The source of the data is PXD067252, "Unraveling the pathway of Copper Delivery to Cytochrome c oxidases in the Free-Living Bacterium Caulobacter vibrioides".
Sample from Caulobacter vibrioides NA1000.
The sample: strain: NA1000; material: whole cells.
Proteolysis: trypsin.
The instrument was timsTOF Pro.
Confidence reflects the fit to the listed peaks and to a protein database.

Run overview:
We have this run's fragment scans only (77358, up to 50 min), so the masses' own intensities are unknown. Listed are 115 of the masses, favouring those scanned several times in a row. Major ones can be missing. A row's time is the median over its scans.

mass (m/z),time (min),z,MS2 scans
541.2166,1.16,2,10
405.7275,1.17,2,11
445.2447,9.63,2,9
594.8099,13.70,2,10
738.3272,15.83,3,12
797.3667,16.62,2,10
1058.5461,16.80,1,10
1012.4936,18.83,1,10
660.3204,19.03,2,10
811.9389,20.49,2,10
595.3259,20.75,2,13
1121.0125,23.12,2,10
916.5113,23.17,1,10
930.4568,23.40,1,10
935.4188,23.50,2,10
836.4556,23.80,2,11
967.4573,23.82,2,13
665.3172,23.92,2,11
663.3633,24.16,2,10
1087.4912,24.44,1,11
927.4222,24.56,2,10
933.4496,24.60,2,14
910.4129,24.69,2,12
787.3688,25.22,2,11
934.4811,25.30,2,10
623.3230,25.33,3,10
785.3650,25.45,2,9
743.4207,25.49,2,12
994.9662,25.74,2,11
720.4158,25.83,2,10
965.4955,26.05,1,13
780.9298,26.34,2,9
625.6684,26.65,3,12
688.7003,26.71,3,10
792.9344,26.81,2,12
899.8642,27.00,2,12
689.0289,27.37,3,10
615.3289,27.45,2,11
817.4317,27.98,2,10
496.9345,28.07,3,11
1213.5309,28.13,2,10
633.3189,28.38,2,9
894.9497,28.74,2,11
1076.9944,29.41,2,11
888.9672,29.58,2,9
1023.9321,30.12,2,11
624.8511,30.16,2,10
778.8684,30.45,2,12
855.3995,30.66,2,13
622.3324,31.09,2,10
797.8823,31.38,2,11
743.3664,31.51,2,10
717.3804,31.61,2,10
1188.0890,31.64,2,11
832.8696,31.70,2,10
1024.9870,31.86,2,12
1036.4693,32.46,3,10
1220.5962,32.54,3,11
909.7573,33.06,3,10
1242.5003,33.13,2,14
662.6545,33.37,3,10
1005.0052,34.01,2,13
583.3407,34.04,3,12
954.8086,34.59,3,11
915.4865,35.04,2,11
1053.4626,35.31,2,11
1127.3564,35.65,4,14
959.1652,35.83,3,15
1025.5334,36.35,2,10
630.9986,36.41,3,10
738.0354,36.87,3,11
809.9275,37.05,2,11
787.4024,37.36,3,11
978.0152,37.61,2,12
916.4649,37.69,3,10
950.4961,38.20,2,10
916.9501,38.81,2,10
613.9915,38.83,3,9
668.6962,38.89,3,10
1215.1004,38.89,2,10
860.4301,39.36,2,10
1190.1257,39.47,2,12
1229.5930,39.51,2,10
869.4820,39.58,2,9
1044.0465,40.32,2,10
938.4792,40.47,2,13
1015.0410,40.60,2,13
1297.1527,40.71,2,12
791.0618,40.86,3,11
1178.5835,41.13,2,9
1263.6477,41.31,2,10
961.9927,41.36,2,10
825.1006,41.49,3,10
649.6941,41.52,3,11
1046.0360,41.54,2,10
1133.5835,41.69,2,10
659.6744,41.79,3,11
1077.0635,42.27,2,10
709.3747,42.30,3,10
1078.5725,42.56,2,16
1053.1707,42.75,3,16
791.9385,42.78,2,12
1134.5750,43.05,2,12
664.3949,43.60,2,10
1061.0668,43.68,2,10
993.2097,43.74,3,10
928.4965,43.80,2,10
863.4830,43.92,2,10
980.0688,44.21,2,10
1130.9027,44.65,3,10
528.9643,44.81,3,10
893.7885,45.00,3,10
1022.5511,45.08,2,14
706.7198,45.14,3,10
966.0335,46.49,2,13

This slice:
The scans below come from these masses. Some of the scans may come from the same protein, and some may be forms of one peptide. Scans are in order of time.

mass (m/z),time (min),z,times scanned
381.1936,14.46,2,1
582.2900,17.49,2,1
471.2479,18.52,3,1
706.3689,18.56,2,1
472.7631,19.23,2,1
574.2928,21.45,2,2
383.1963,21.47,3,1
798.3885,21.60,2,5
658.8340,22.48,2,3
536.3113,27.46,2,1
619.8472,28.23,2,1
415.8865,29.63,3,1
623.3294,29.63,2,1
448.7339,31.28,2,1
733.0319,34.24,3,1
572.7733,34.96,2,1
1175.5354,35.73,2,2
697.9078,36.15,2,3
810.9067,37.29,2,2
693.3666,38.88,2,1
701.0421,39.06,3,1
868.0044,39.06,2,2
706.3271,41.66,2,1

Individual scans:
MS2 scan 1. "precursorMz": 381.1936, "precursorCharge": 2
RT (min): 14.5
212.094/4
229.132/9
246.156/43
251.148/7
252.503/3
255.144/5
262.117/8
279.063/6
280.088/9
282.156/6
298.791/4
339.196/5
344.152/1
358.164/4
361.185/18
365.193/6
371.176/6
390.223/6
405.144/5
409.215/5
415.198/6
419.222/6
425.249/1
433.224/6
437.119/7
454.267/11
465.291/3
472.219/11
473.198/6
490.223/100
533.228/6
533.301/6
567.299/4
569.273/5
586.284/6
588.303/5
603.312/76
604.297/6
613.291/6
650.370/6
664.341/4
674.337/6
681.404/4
Suggested sequence: SALEDAR, firm
What each peak is: 490.22 y(4), 603.31 y(5), 246.16 y(2), 361.19 y(3), 472.22 y(4)-18, 229.13 y(2)-17, 473.20 y(4)-17, 586.28 y(5)-17, 674.34 y(6), 358.16 int. LED, 344.15 y(3)-17

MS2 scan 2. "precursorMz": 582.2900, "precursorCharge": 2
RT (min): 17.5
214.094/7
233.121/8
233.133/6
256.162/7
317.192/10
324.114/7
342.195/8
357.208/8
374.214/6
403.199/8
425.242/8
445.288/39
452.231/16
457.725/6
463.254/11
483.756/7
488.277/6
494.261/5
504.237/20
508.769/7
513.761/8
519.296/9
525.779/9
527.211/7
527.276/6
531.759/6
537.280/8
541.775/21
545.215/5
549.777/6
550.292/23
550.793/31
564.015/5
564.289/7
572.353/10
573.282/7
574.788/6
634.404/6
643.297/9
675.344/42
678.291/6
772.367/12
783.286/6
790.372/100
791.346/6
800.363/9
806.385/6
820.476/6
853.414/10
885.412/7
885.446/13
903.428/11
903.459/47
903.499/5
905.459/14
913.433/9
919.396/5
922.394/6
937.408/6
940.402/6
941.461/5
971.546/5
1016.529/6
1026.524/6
Suggested sequence: M(ox)LIDDDKAAR, firm
What each peak is: 790.37 y(7), 903.46 y(8), 675.34 y(6), 445.29 y(4), 550.79 precursor-64^2 13C, 550.29 precursor-64^2, 452.23 y(8)^2, 885.45 y(8)-18, 772.37 y(7)-18, 317.19 y(3), 425.24 b(4)-64, 573.28 precursor-18^2, 508.77 y(9)^2, 1016.53 y(9), 374.21 b(3), 233.13 a(2)

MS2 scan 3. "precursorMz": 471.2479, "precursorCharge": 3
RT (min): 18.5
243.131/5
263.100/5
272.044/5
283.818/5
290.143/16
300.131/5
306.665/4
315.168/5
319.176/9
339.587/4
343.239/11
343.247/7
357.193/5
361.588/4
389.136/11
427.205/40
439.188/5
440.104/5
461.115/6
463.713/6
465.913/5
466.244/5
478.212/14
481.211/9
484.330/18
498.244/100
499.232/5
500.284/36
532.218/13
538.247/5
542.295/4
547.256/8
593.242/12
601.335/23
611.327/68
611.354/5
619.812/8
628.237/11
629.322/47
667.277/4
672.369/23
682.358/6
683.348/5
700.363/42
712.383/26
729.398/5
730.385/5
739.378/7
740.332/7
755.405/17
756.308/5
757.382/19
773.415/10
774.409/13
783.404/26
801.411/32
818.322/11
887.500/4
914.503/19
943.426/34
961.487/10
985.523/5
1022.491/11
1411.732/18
Suggested sequence: TRIEEATLAHDR, firm
What each peak is: 498.24 y(4), 611.33 y(5), 629.32 b(5), 700.36 b(6), 427.21 y(3), 500.28 b(4), 801.41 b(7), 783.40 y(7), 712.38 y(6), 601.34 a(5), 672.37 a(6), 914.50 b(8), 1411.73 precursor, 290.14 y(2), 773.42 a(7), 481.21 y(4)-17, 343.25 a(3), 682.36 b(6)-18, 683.35 b(6)-17, 315.17 b(5)^2, 985.52 b(9)

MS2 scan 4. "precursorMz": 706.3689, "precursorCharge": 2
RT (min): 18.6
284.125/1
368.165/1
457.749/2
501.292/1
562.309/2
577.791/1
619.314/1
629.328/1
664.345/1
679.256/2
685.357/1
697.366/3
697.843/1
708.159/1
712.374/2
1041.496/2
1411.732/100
Suggested sequence: TRIEEATLAHDR, good
What each peak is: 1411.73 precursor, 697.37 precursor-18^2, 712.37 y(6), 457.75 b(8)^2, 1041.50 y(9), 577.79 y(10)^2, 619.31 b(11)^2, 629.33 b(5), 697.84 precursor-17^2

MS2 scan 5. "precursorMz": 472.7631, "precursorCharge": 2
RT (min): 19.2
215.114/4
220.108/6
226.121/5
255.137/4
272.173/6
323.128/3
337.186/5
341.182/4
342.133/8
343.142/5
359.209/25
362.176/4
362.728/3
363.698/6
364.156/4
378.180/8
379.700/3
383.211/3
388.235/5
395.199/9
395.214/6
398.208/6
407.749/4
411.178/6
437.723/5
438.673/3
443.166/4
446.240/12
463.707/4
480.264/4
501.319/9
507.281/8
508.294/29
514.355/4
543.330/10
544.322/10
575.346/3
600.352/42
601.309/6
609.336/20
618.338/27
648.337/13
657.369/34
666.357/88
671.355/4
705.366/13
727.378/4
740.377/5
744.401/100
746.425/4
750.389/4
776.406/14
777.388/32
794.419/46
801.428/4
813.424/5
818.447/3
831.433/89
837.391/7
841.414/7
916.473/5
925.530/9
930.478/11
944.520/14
Suggested sequence: ISSGGALSPR, firm
What each peak is: 744.40 y(8), 831.43 y(9), 600.35 y(6), 657.37 y(7), 359.21 y(3), 944.52 precursor, 543.33 y(5), 272.17 y(2), 363.70 y(8)-18^2, 813.42 y(9)-18, 727.38 y(8)-17

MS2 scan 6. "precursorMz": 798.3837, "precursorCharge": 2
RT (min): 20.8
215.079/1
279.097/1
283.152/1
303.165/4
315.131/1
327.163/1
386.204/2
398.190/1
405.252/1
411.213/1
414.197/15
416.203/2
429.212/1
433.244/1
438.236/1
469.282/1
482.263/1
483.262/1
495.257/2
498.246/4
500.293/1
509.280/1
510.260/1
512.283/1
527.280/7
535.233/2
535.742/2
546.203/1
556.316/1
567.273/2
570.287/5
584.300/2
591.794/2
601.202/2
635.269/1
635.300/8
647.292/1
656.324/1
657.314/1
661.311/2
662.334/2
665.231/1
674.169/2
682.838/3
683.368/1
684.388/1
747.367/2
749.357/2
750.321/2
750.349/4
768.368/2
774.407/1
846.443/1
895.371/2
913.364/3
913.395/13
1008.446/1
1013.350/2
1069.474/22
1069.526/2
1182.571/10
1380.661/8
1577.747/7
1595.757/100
Suggested sequence: VDAQIGVYDHEHGR, firm
What each peak is: 1595.76 precursor, 1069.47 y(9), 414.20 b(4), 913.40 y(7), 1182.57 y(10), 635.30 y(5), 527.28 b(5), 498.25 y(4), 895.37 y(7)-18, 386.20 a(4), 591.79 y(10)^2, 750.32 y(6), 584.30 b(6), 567.27 b(6)-17, 315.13 int. DAQ, 647.29 y(11)-17^2, 509.28 b(5)-18, 433.24 int. IGVY, 683.37 b(7), 510.26 b(5)-17, 846.44 b(8)

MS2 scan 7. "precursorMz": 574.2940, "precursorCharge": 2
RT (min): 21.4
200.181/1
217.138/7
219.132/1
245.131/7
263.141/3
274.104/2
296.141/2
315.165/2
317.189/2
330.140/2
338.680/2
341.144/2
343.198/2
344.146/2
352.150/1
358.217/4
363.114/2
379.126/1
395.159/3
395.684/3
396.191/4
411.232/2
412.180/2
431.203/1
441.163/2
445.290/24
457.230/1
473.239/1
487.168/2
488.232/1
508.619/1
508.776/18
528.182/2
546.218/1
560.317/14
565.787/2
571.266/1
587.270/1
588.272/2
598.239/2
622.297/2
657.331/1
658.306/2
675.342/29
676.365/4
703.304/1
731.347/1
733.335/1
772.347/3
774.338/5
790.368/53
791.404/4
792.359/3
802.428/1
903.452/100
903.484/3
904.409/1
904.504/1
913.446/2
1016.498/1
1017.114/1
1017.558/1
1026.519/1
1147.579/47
Against scan 2, this peptide measures about 15.99 Da lighter. Shared peaks include scan 2's y(3), y(4), y(6), y(7), y(8) and y(9)^2. Moved by the same mass: scan 2's b(3) to 358.22.
Suggested sequence: MLIDDDKAAR, firm
What each peak is: 903.45 y(8), 790.37 y(7), 1147.58 precursor, 675.34 y(6), 445.29 y(4), 508.78 y(9)^2, 560.32 y(5), 245.13 b(2), 217.14 a(2), 358.22 b(3), 395.68 y(7)^2, 772.35 y(7)-18, 344.15 int. IDD, 315.17 int. DKA, 588.27 b(5), 565.79 precursor-17^2, 317.19 y(3), 658.31 y(6)-17, 473.24 b(4), 703.30 b(6), 657.33 y(6)-18, 457.23 int. LIDD

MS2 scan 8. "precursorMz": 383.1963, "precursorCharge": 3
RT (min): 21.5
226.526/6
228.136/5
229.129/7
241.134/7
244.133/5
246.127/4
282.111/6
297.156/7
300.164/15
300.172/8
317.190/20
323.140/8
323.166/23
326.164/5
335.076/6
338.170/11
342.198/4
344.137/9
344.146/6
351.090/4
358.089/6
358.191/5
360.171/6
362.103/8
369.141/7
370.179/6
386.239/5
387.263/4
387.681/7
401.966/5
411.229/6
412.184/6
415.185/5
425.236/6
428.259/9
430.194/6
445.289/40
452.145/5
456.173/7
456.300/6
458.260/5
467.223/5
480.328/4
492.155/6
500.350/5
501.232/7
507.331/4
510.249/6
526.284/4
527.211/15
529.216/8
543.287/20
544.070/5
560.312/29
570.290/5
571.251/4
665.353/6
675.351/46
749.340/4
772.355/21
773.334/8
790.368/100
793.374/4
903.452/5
The same neutral mass as scan 7, at another charge and at about the same time. Shared peaks include scan 7's y(3), y(4), y(5), y(6), y(7) and y(8).
Suggested sequence: MLIDDDKAAR, firm
What each peak is: 790.37 y(7), 675.35 y(6), 445.29 y(4), 560.31 y(5), 772.36 y(7)-18, 543.29 y(5)-17, 317.19 y(3), 300.16 y(3)-17, 338.17 y(6)^2, 428.26 y(4)-17, 773.33 y(7)-17, 229.13 y(2)-17, 344.15 int. IDD, 430.19 int. DDKA, 903.45 y(8)

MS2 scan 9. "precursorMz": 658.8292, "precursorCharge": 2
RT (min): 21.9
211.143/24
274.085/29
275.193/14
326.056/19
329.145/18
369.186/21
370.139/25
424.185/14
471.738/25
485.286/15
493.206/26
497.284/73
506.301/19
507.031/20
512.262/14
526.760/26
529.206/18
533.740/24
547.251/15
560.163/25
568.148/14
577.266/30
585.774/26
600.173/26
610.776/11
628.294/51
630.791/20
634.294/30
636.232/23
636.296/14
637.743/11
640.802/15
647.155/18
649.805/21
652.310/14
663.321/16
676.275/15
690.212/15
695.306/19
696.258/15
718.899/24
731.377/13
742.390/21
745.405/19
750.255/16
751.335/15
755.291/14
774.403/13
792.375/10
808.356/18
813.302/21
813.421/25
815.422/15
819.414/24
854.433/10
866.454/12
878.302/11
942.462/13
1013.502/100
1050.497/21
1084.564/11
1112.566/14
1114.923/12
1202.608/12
Suggested sequence: RGATVEAGAEAVEG, good
What each peak is: 1013.50 b(11), 813.42 b(9), 471.74 b(10)^2, 742.39 b(8), 369.19 b(4)-17, 485.29 b(5), 1112.57 b(12), 942.46 b(10)

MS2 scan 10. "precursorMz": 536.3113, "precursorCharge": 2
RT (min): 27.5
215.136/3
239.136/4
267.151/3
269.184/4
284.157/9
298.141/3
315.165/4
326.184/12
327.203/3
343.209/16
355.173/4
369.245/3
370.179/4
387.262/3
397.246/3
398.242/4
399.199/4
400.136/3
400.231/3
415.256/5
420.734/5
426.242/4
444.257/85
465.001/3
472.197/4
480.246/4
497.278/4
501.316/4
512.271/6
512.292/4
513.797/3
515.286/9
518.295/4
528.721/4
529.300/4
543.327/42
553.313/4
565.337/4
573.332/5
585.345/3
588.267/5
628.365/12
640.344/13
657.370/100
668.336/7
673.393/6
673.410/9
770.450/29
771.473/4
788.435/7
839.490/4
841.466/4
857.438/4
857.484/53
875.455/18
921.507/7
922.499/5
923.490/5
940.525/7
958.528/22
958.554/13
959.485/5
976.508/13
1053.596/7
Suggested sequence: LTSLNVTPAR, firm
What each peak is: 657.37 y(6), 444.26 y(4), 857.48 y(8), 543.33 y(5), 770.45 y(7), 958.53 y(9), 343.21 y(3), 640.34 y(6)-17, 628.37 b(6), 326.18 y(3)-17, 284.16 b(3)-18, 940.53 y(9)-18, 512.27 b(5)-17, 420.73 y(8)-17^2, 415.26 b(4), 529.30 b(5), 426.24 y(4)-18, 315.17 int. SLN, 397.25 b(4)-18, 387.26 a(4), 215.14 b(2), 327.20 int. LNV

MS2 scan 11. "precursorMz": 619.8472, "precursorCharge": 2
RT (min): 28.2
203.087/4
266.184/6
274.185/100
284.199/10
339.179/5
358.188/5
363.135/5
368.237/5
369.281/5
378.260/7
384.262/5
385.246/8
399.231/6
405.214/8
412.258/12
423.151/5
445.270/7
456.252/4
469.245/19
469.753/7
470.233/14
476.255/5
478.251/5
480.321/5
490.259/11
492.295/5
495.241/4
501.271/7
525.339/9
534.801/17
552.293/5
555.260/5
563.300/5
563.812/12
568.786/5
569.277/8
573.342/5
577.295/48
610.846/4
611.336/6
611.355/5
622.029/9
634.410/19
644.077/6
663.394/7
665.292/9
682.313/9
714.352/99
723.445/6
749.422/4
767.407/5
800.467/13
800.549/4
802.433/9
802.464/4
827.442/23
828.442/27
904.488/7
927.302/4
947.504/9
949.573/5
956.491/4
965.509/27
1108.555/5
Suggested sequence: LGLQLHSTDVR, firm
What each peak is: 274.19 y(2), 714.35 y(6), 577.30 y(5), 965.51 b(9), 827.44 y(7), 469.25 y(8)-18^2, 534.80 y(9)^2, 412.26 b(4), 490.26 y(4), 284.20 b(3), 525.34 b(5), 947.50 b(9)-18, 405.21 y(7)-18^2, 611.34 precursor-17^2, 266.18 b(3)-18, 478.25 y(8)^2, 563.30 y(10)^2, 1108.56 y(10)-17, 492.30 int. LQLH, 384.26 a(4), 610.85 precursor-18^2, 749.42 b(7)

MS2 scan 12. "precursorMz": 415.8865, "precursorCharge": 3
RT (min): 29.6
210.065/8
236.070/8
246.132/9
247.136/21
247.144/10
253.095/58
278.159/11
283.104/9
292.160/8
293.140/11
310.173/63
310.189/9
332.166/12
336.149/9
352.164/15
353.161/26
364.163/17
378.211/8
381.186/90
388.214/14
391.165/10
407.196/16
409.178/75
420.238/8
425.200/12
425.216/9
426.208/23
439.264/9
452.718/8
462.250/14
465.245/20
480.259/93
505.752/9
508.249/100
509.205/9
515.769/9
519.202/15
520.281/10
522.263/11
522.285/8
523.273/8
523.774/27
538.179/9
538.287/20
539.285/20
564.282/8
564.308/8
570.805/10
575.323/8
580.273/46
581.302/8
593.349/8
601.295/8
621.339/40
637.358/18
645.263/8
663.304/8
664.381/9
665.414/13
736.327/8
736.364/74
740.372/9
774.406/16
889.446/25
Suggested sequence: SIGVDHVIDYK, firm
What each peak is: 310.17 y(2), 889.45 y(7), 538.29 y(4), 637.36 y(5), 774.41 y(6), 407.20 y(3)-18, 425.20 y(3), 520.28 y(4)-18, 570.81 y(10)-18^2, 523.27 y(9)^2

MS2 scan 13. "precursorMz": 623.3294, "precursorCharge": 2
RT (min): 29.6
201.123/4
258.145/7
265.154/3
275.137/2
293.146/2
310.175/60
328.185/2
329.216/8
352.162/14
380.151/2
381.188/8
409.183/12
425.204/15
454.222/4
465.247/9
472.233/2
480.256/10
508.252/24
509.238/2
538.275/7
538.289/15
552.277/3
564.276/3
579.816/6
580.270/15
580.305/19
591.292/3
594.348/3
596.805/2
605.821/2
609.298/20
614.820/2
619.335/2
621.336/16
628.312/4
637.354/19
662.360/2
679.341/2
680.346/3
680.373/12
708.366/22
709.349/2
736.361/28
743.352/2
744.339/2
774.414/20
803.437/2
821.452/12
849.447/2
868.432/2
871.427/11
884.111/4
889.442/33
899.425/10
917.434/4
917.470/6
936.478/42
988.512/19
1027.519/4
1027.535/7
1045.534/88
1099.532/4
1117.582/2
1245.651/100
Same neutral mass as scan 12, at another charge and at about the same time. Shared peaks include that scan's y(2), y(3), y(4), y(5), y(6) and y(7).
Suggested sequence: SIGVDHVIDYK, firm
What each peak is: 1245.65 precursor, 1045.53 y(9), 310.18 y(2), 936.48 b(9), 889.44 y(7), 708.37 b(7), 774.41 y(6), 609.30 b(6), 988.51 y(8), 637.35 y(5), 425.20 y(3), 538.29 y(4), 352.16 int. VDH, 680.37 a(7), 821.45 b(8), 409.18 int. GVDH, 871.43 y(7)-18, 465.25 int. DHVI, 258.15 b(3), 579.82 y(10)^2, 201.12 b(2), 1099.53 b(10), 1027.52 y(9)-18, 591.29 b(6)-18, 803.44 b(8)-18, 293.15 y(2)-17, 614.82 precursor-17^2, 328.19 int. VID

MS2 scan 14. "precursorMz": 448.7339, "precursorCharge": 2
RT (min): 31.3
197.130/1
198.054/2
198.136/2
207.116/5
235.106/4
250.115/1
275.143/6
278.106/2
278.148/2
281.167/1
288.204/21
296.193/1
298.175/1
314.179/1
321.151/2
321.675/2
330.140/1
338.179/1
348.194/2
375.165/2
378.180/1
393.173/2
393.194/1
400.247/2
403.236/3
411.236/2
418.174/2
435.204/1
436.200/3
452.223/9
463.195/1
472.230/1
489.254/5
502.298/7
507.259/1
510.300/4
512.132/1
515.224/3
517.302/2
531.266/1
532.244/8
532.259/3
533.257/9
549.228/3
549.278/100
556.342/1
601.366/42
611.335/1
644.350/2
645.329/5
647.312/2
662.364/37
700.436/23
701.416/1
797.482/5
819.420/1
Suggested sequence: SFLPNYR, firm
What each peak is: 549.28 y(4), 662.36 y(5), 452.22 y(3), 275.14 y(4)^2, 207.12 a(2), 645.33 y(5)-17, 235.11 b(2), 532.26 y(4)-17, 321.15 y(2)-17, 348.19 b(3), 375.17 int. PNY, 338.18 y(2), 435.20 y(3)-17, 531.27 y(4)-18

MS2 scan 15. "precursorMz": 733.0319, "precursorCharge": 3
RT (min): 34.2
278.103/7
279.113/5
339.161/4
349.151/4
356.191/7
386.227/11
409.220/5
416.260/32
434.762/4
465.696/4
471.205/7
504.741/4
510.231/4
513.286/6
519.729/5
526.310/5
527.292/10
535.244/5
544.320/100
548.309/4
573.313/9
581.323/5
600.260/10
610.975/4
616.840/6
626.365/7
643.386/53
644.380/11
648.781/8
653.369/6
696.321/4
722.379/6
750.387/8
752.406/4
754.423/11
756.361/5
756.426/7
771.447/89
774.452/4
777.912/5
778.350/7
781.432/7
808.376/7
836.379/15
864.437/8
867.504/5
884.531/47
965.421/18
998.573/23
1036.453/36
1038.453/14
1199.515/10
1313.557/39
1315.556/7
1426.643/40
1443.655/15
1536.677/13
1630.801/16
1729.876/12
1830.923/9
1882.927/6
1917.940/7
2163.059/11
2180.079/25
Suggested sequence: LRENC(cam)YEAYNIQVQGLAR, firm
What each peak is: 544.32 y(5), 771.45 y(7), 643.39 y(6), 884.53 y(8), 1426.64 b(11), 1313.56 b(10), 1036.45 b(8), 416.26 y(4), 998.57 y(9), 965.42 b(7), 836.38 b(6), 1536.68 b(12)-18, 754.42 y(7)-17, 386.23 y(7)^2, 527.29 y(5)-17, 600.26 b(9)^2, 1199.52 b(9), 808.38 a(6), 356.19 int. NIQ, 626.37 y(6)-17, 616.84 y(11)^2, 581.32 y(10)^2, 867.50 y(8)-17, 349.15 int. AYN

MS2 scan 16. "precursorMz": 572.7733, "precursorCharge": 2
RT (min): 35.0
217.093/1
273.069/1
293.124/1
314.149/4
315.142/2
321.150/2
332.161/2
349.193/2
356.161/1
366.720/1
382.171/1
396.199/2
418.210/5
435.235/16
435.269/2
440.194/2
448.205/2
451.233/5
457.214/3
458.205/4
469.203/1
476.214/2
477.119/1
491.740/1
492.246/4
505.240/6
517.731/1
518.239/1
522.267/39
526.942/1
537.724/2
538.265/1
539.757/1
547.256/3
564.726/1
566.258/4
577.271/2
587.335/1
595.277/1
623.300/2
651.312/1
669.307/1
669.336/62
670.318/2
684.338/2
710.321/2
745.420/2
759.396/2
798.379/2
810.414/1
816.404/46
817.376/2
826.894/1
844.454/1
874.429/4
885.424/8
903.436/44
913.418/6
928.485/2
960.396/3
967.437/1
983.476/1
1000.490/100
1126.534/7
Suggested sequence: GSPSFFSPYR, firm
What each peak is: 1000.49 y(8), 669.34 y(5), 816.40 y(6), 903.44 y(7), 522.27 y(4), 435.24 y(3), 885.42 y(7)-18, 505.24 y(4)-17, 418.21 y(3)-17, 314.15 int. PSF-18, 566.26 int. PSFFS, 458.21 b(5)-18, 710.32 b(7), 332.16 int. PSF, 476.21 b(5), 491.74 y(8)-18^2

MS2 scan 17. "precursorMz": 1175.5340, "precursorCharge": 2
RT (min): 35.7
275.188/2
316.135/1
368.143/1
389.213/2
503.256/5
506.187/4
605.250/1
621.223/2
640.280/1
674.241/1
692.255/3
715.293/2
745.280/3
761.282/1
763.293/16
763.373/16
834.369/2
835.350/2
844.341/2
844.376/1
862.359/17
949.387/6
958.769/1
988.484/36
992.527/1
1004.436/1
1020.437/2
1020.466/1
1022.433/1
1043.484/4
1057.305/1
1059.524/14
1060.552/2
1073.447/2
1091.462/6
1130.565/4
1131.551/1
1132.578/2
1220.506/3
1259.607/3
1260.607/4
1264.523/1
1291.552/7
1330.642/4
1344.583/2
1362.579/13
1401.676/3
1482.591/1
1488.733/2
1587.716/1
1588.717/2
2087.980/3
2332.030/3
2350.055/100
Suggested sequence: DFGGEDAAVSAAEAAPQPYNDVR, firm
What each peak is: 2350.06 precursor, 988.48 y(8), 862.36 b(9), 763.37 y(6), 763.29 b(8), 1059.52 y(9), 1362.58 b(15), 1291.55 b(14), 949.39 b(10), 1091.46 b(12), 503.26 y(4), 1130.57 y(10), 1330.64 y(12), 1260.61 y(11) 13C, 506.19 b(5), 745.28 b(8)-18, 1220.51 b(13), 2087.98 y(21), 1259.61 y(11), 1401.68 y(13), 692.26 b(7), 844.34 b(9)-18, 1073.45 b(12)-18, 1488.73 y(14), 389.21 y(3), 834.37 a(9), 1344.58 b(15)-18, 1020.44 b(11), 621.22 b(6), 674.24 b(7)-18, 1587.72 b(17)

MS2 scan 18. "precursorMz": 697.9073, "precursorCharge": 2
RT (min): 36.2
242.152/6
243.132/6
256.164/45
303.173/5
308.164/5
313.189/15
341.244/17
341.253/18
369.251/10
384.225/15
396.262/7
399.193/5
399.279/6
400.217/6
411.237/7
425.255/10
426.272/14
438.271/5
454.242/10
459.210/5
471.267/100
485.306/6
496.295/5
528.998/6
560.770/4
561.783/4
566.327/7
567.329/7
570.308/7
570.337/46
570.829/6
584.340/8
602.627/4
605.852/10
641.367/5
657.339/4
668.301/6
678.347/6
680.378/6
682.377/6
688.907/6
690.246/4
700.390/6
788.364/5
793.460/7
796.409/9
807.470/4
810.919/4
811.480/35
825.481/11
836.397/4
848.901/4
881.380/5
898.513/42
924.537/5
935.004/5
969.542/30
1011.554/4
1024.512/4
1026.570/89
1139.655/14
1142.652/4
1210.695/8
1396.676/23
Suggested sequence: IAALGASIQVPAGAR, firm
What each peak is: 471.27 y(5), 1026.57 y(11), 570.34 y(6), 256.16 b(3), 898.51 y(9), 811.48 y(8), 969.54 y(10), 341.25 a(4), 313.19 int. AALG, 1139.66 y(12), 426.27 b(5), 825.48 b(9), 605.85 y(13)^2, 454.24 y(5)-17, 369.25 b(4), 1210.70 y(13), 584.34 b(7), 566.33 b(7)-18, 400.22 int. ASIQ, 688.91 precursor-18^2, 242.15 int. IQ, 438.27 int. IQVP, 641.37 y(14)^2, 303.17 y(3), 807.47 b(9)-18

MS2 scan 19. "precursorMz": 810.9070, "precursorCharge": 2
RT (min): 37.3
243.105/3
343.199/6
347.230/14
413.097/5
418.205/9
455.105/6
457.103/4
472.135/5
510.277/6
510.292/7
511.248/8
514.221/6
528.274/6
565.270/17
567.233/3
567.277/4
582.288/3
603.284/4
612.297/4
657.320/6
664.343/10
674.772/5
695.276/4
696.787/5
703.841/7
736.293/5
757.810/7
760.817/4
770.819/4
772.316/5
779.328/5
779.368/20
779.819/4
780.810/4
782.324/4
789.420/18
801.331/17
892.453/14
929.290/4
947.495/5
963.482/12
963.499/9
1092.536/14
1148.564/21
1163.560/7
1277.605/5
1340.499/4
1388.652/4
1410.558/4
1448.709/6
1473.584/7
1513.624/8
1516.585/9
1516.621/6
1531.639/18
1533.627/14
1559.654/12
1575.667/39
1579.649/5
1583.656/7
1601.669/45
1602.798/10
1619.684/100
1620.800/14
Suggested sequence: no peptide assigned
Seems to contain ions of: TLQNAEAIDVFGEGR (2+), giving 343.20 b(3), 418.21 y(4), 528.27 b(5), 565.27 y(5), 657.32 b(6), 664.34 y(6), 779.37 y(7), 892.45 y(8), 1092.54 y(10), 1277.61 y(12)

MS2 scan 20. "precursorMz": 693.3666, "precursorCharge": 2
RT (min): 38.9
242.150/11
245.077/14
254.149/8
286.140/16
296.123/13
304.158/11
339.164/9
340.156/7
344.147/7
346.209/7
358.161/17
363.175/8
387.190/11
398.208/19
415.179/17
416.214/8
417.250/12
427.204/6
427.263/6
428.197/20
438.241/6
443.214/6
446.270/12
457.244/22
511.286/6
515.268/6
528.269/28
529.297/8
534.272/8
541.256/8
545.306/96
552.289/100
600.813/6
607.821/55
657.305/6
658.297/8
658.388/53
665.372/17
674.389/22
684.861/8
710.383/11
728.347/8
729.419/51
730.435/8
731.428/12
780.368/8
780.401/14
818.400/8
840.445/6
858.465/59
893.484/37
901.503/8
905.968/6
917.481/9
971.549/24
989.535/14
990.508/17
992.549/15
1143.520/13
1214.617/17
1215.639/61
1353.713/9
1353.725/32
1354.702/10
Suggested sequence: AVDELEALGAIER, firm
What each peak is: 545.31 y(5), 1215.64 y(11), 858.47 y(8), 658.39 y(6), 729.42 y(7), 528.27 b(5), 971.55 y(9), 358.16 int. DEL, 415.18 b(4), 286.14 b(3), 417.25 y(3), 242.15 int. ALG, 304.16 y(2), 387.19 a(4), 684.86 precursor-17^2, 728.35 b(7), 344.15 int. VDE, 840.45 y(8)-18, 443.21 int. ELEA, 657.31 b(6)

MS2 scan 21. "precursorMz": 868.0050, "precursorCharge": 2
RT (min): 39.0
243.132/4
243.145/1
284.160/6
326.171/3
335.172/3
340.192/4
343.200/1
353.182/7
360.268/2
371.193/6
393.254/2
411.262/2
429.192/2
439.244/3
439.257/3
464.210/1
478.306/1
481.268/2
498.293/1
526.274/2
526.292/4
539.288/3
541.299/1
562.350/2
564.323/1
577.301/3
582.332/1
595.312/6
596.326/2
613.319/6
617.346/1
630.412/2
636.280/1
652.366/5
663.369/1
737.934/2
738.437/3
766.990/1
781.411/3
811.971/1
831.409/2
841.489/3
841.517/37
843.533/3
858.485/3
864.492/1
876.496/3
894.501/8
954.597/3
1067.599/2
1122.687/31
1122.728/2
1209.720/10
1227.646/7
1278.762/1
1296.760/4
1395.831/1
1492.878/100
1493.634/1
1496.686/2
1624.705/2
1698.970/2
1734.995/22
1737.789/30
Suggested sequence: LEPVSSPAIPNGTLVIK, firm
What each peak is: 1492.88 y(15), 841.52 y(8), 1122.69 y(11), 1735.00 precursor, 1209.72 y(12), 894.50 b(9), 595.31 b(6)-18, 371.19 int. PVSS, 613.32 b(6), 284.16 int. PVS, 340.19 b(3), 526.29 b(5), 243.13 b(2), 1296.76 y(13), 539.29 int. PVSSPA, 781.41 b(8), 439.26 b(4), 738.44 y(15)-17^2, 326.17 int. EPV, 876.50 b(9)-18, 954.60 y(9), 737.93 y(15)-18^2, 630.41 y(6), 411.26 a(4), 498.29 a(5), 1395.83 y(14), 1278.76 y(13)-18

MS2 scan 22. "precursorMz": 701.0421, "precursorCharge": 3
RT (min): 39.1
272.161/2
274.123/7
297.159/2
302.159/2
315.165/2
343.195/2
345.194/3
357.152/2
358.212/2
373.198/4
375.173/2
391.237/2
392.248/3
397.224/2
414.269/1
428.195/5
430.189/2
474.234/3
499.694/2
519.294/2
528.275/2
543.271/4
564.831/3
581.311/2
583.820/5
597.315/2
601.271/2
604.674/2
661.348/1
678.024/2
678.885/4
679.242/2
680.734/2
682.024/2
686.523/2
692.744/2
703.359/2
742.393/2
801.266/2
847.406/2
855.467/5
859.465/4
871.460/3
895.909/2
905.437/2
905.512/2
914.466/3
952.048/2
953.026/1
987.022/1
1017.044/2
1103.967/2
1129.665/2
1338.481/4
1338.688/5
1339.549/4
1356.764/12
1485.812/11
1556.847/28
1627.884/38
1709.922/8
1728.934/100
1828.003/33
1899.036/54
Suggested sequence: AMAVTAAELDIRPAATQMLK, firm
What each peak is: 1728.93 y(16), 1899.04 y(18), 1627.88 y(15), 1828.00 y(17), 1556.85 y(14), 1356.76 y(12), 1485.81 y(13), 274.12 b(3), 678.89 y(12)^2, 859.47 y(8), 564.83 y(10)^2, 474.23 b(5), 519.29 y(4), 343.20 int. AVTA, 272.16 int. AVT, 391.24 y(3), 302.16 y(5)-17^2, 661.35 b(13)-18^2

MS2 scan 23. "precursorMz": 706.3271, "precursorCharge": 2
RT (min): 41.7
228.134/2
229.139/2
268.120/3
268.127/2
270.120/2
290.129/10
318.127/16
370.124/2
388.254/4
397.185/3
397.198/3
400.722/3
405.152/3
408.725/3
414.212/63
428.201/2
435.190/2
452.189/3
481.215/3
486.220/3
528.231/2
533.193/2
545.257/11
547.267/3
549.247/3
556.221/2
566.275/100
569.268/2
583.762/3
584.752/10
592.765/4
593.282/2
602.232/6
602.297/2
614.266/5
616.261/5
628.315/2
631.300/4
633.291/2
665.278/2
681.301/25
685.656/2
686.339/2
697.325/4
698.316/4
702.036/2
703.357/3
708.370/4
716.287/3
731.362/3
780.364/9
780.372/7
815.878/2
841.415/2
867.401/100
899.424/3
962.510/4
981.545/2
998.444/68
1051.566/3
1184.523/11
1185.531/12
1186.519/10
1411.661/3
Suggested sequence: NLWMSVDPYMR, firm
What each peak is: 867.40 y(7), 566.28 y(4), 998.44 y(8), 414.21 b(3), 681.30 y(5), 318.13 int. WM, 1185.53 y(9) 13C, 1184.52 y(9), 545.26 b(4), 780.37 y(6), 592.77 y(9)^2, 697.33 precursor-18^2, 397.19 b(3)-17, 549.25 y(4)-17, 731.36 b(6), 583.76 y(9)-18^2, 703.36 a(6), 528.23 b(4)-17, 228.13 b(2)

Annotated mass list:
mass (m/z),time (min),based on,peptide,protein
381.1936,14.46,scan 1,SALEDAR,Imidazolonepropionase related amidohydrolase (A0A0H3C8U8)
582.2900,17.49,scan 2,M(ox)LIDDDKAAR,Uncharacterized protein (A0A0H3CC34)
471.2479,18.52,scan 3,TRIEEATLAHDR,MarR-family transcriptional regulator (A0A0H3C962)
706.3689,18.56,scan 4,TRIEEATLAHDR,MarR-family transcriptional regulator (A0A0H3C962)
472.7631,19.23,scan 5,ISSGGALSPR,nadE
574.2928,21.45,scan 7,MLIDDDKAAR,Uncharacterized protein (A0A0H3CC34)
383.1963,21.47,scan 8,MLIDDDKAAR,Uncharacterized protein (A0A0H3CC34)
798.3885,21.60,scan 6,VDAQIGVYDHEHGR,"7,8-dihydroneopterin aldolase (A0A0H3C4M3)"
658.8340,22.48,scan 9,RGATVEAGAEAVEG,MarR-family transcriptional regulator (A0A0H3C962)
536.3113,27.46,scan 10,LTSLNVTPAR,MarR-family transcriptional regulator (A0A0H3C962)
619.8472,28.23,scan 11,LGLQLHSTDVR,MarR-family transcriptional regulator (A0A0H3C962)
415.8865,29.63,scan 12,SIGVDHVIDYK,NAD/NADH-dependent eicosanoid dehydrogenase (A0A0H3C864)
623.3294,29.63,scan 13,SIGVDHVIDYK,NAD/NADH-dependent eicosanoid dehydrogenase (A0A0H3C864)
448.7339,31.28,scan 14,SFLPNYR,nadE
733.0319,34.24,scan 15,LRENC(cam)YEAYNIQVQGLAR,nadE
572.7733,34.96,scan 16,GSPSFFSPYR,nadE
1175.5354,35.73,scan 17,DFGGEDAAVSAAEAAPQPYNDVR,Uncharacterized protein (A0A0H3CC34)
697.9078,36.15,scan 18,IAALGASIQVPAGAR,Imidazolonepropionase related amidohydrolase (A0A0H3C8U8)
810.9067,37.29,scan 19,unlabelled,-
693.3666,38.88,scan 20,AVDELEALGAIER,MarR-family transcriptional regulator (A0A0H3C962)
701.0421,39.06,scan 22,AMAVTAAELDIRPAATQMLK,nadE
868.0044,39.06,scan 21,LEPVSSPAIPNGTLVIK,Imidazolonepropionase related amidohydrolase (A0A0H3C8U8)
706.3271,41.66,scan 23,NLWMSVDPYMR,NAD/NADH-dependent eicosanoid dehydrogenase (A0A0H3C864)

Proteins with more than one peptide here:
- Scans 1, 18 and 21: 3 peptides of Imidazolonepropionase related amidohydrolase (CCNA_02051, A0A0H3C8U8). These scans cover residues 30-46, 50-64 and 219-225 of its 450 residues.
- Scans 2, 7, 8 and 17: 2 peptides of Uncharacterized protein (CCNA_02436, A0A0H3CC34). These scans cover residues 1-10 and 32-54 of its 149 residues.
- Scans 3, 4, 9, 10, 11 and 20: 5 peptides of MarR-family transcriptional regulator (CCNA_02474, A0A0H3C962). These scans cover residues 17-27, 36-45, 77-89, 111-122 and 145-158 of its 158 residues.
- Scans 5, 14, 15, 16 and 22: 5 peptides of Glutamine-dependent NAD(+) synthetase (nadE, A0A0H3CE54). These scans cover residues 2-11, 125-131, 339-356, 421-440 and 645-654 of its 678 residues.
- Scans 12, 13 and 23: 2 peptides of NAD/NADH-dependent eicosanoid dehydrogenase (CCNA_02095, A0A0H3C864). These scans cover residues 41-51 and 196-206 of its 341 residues.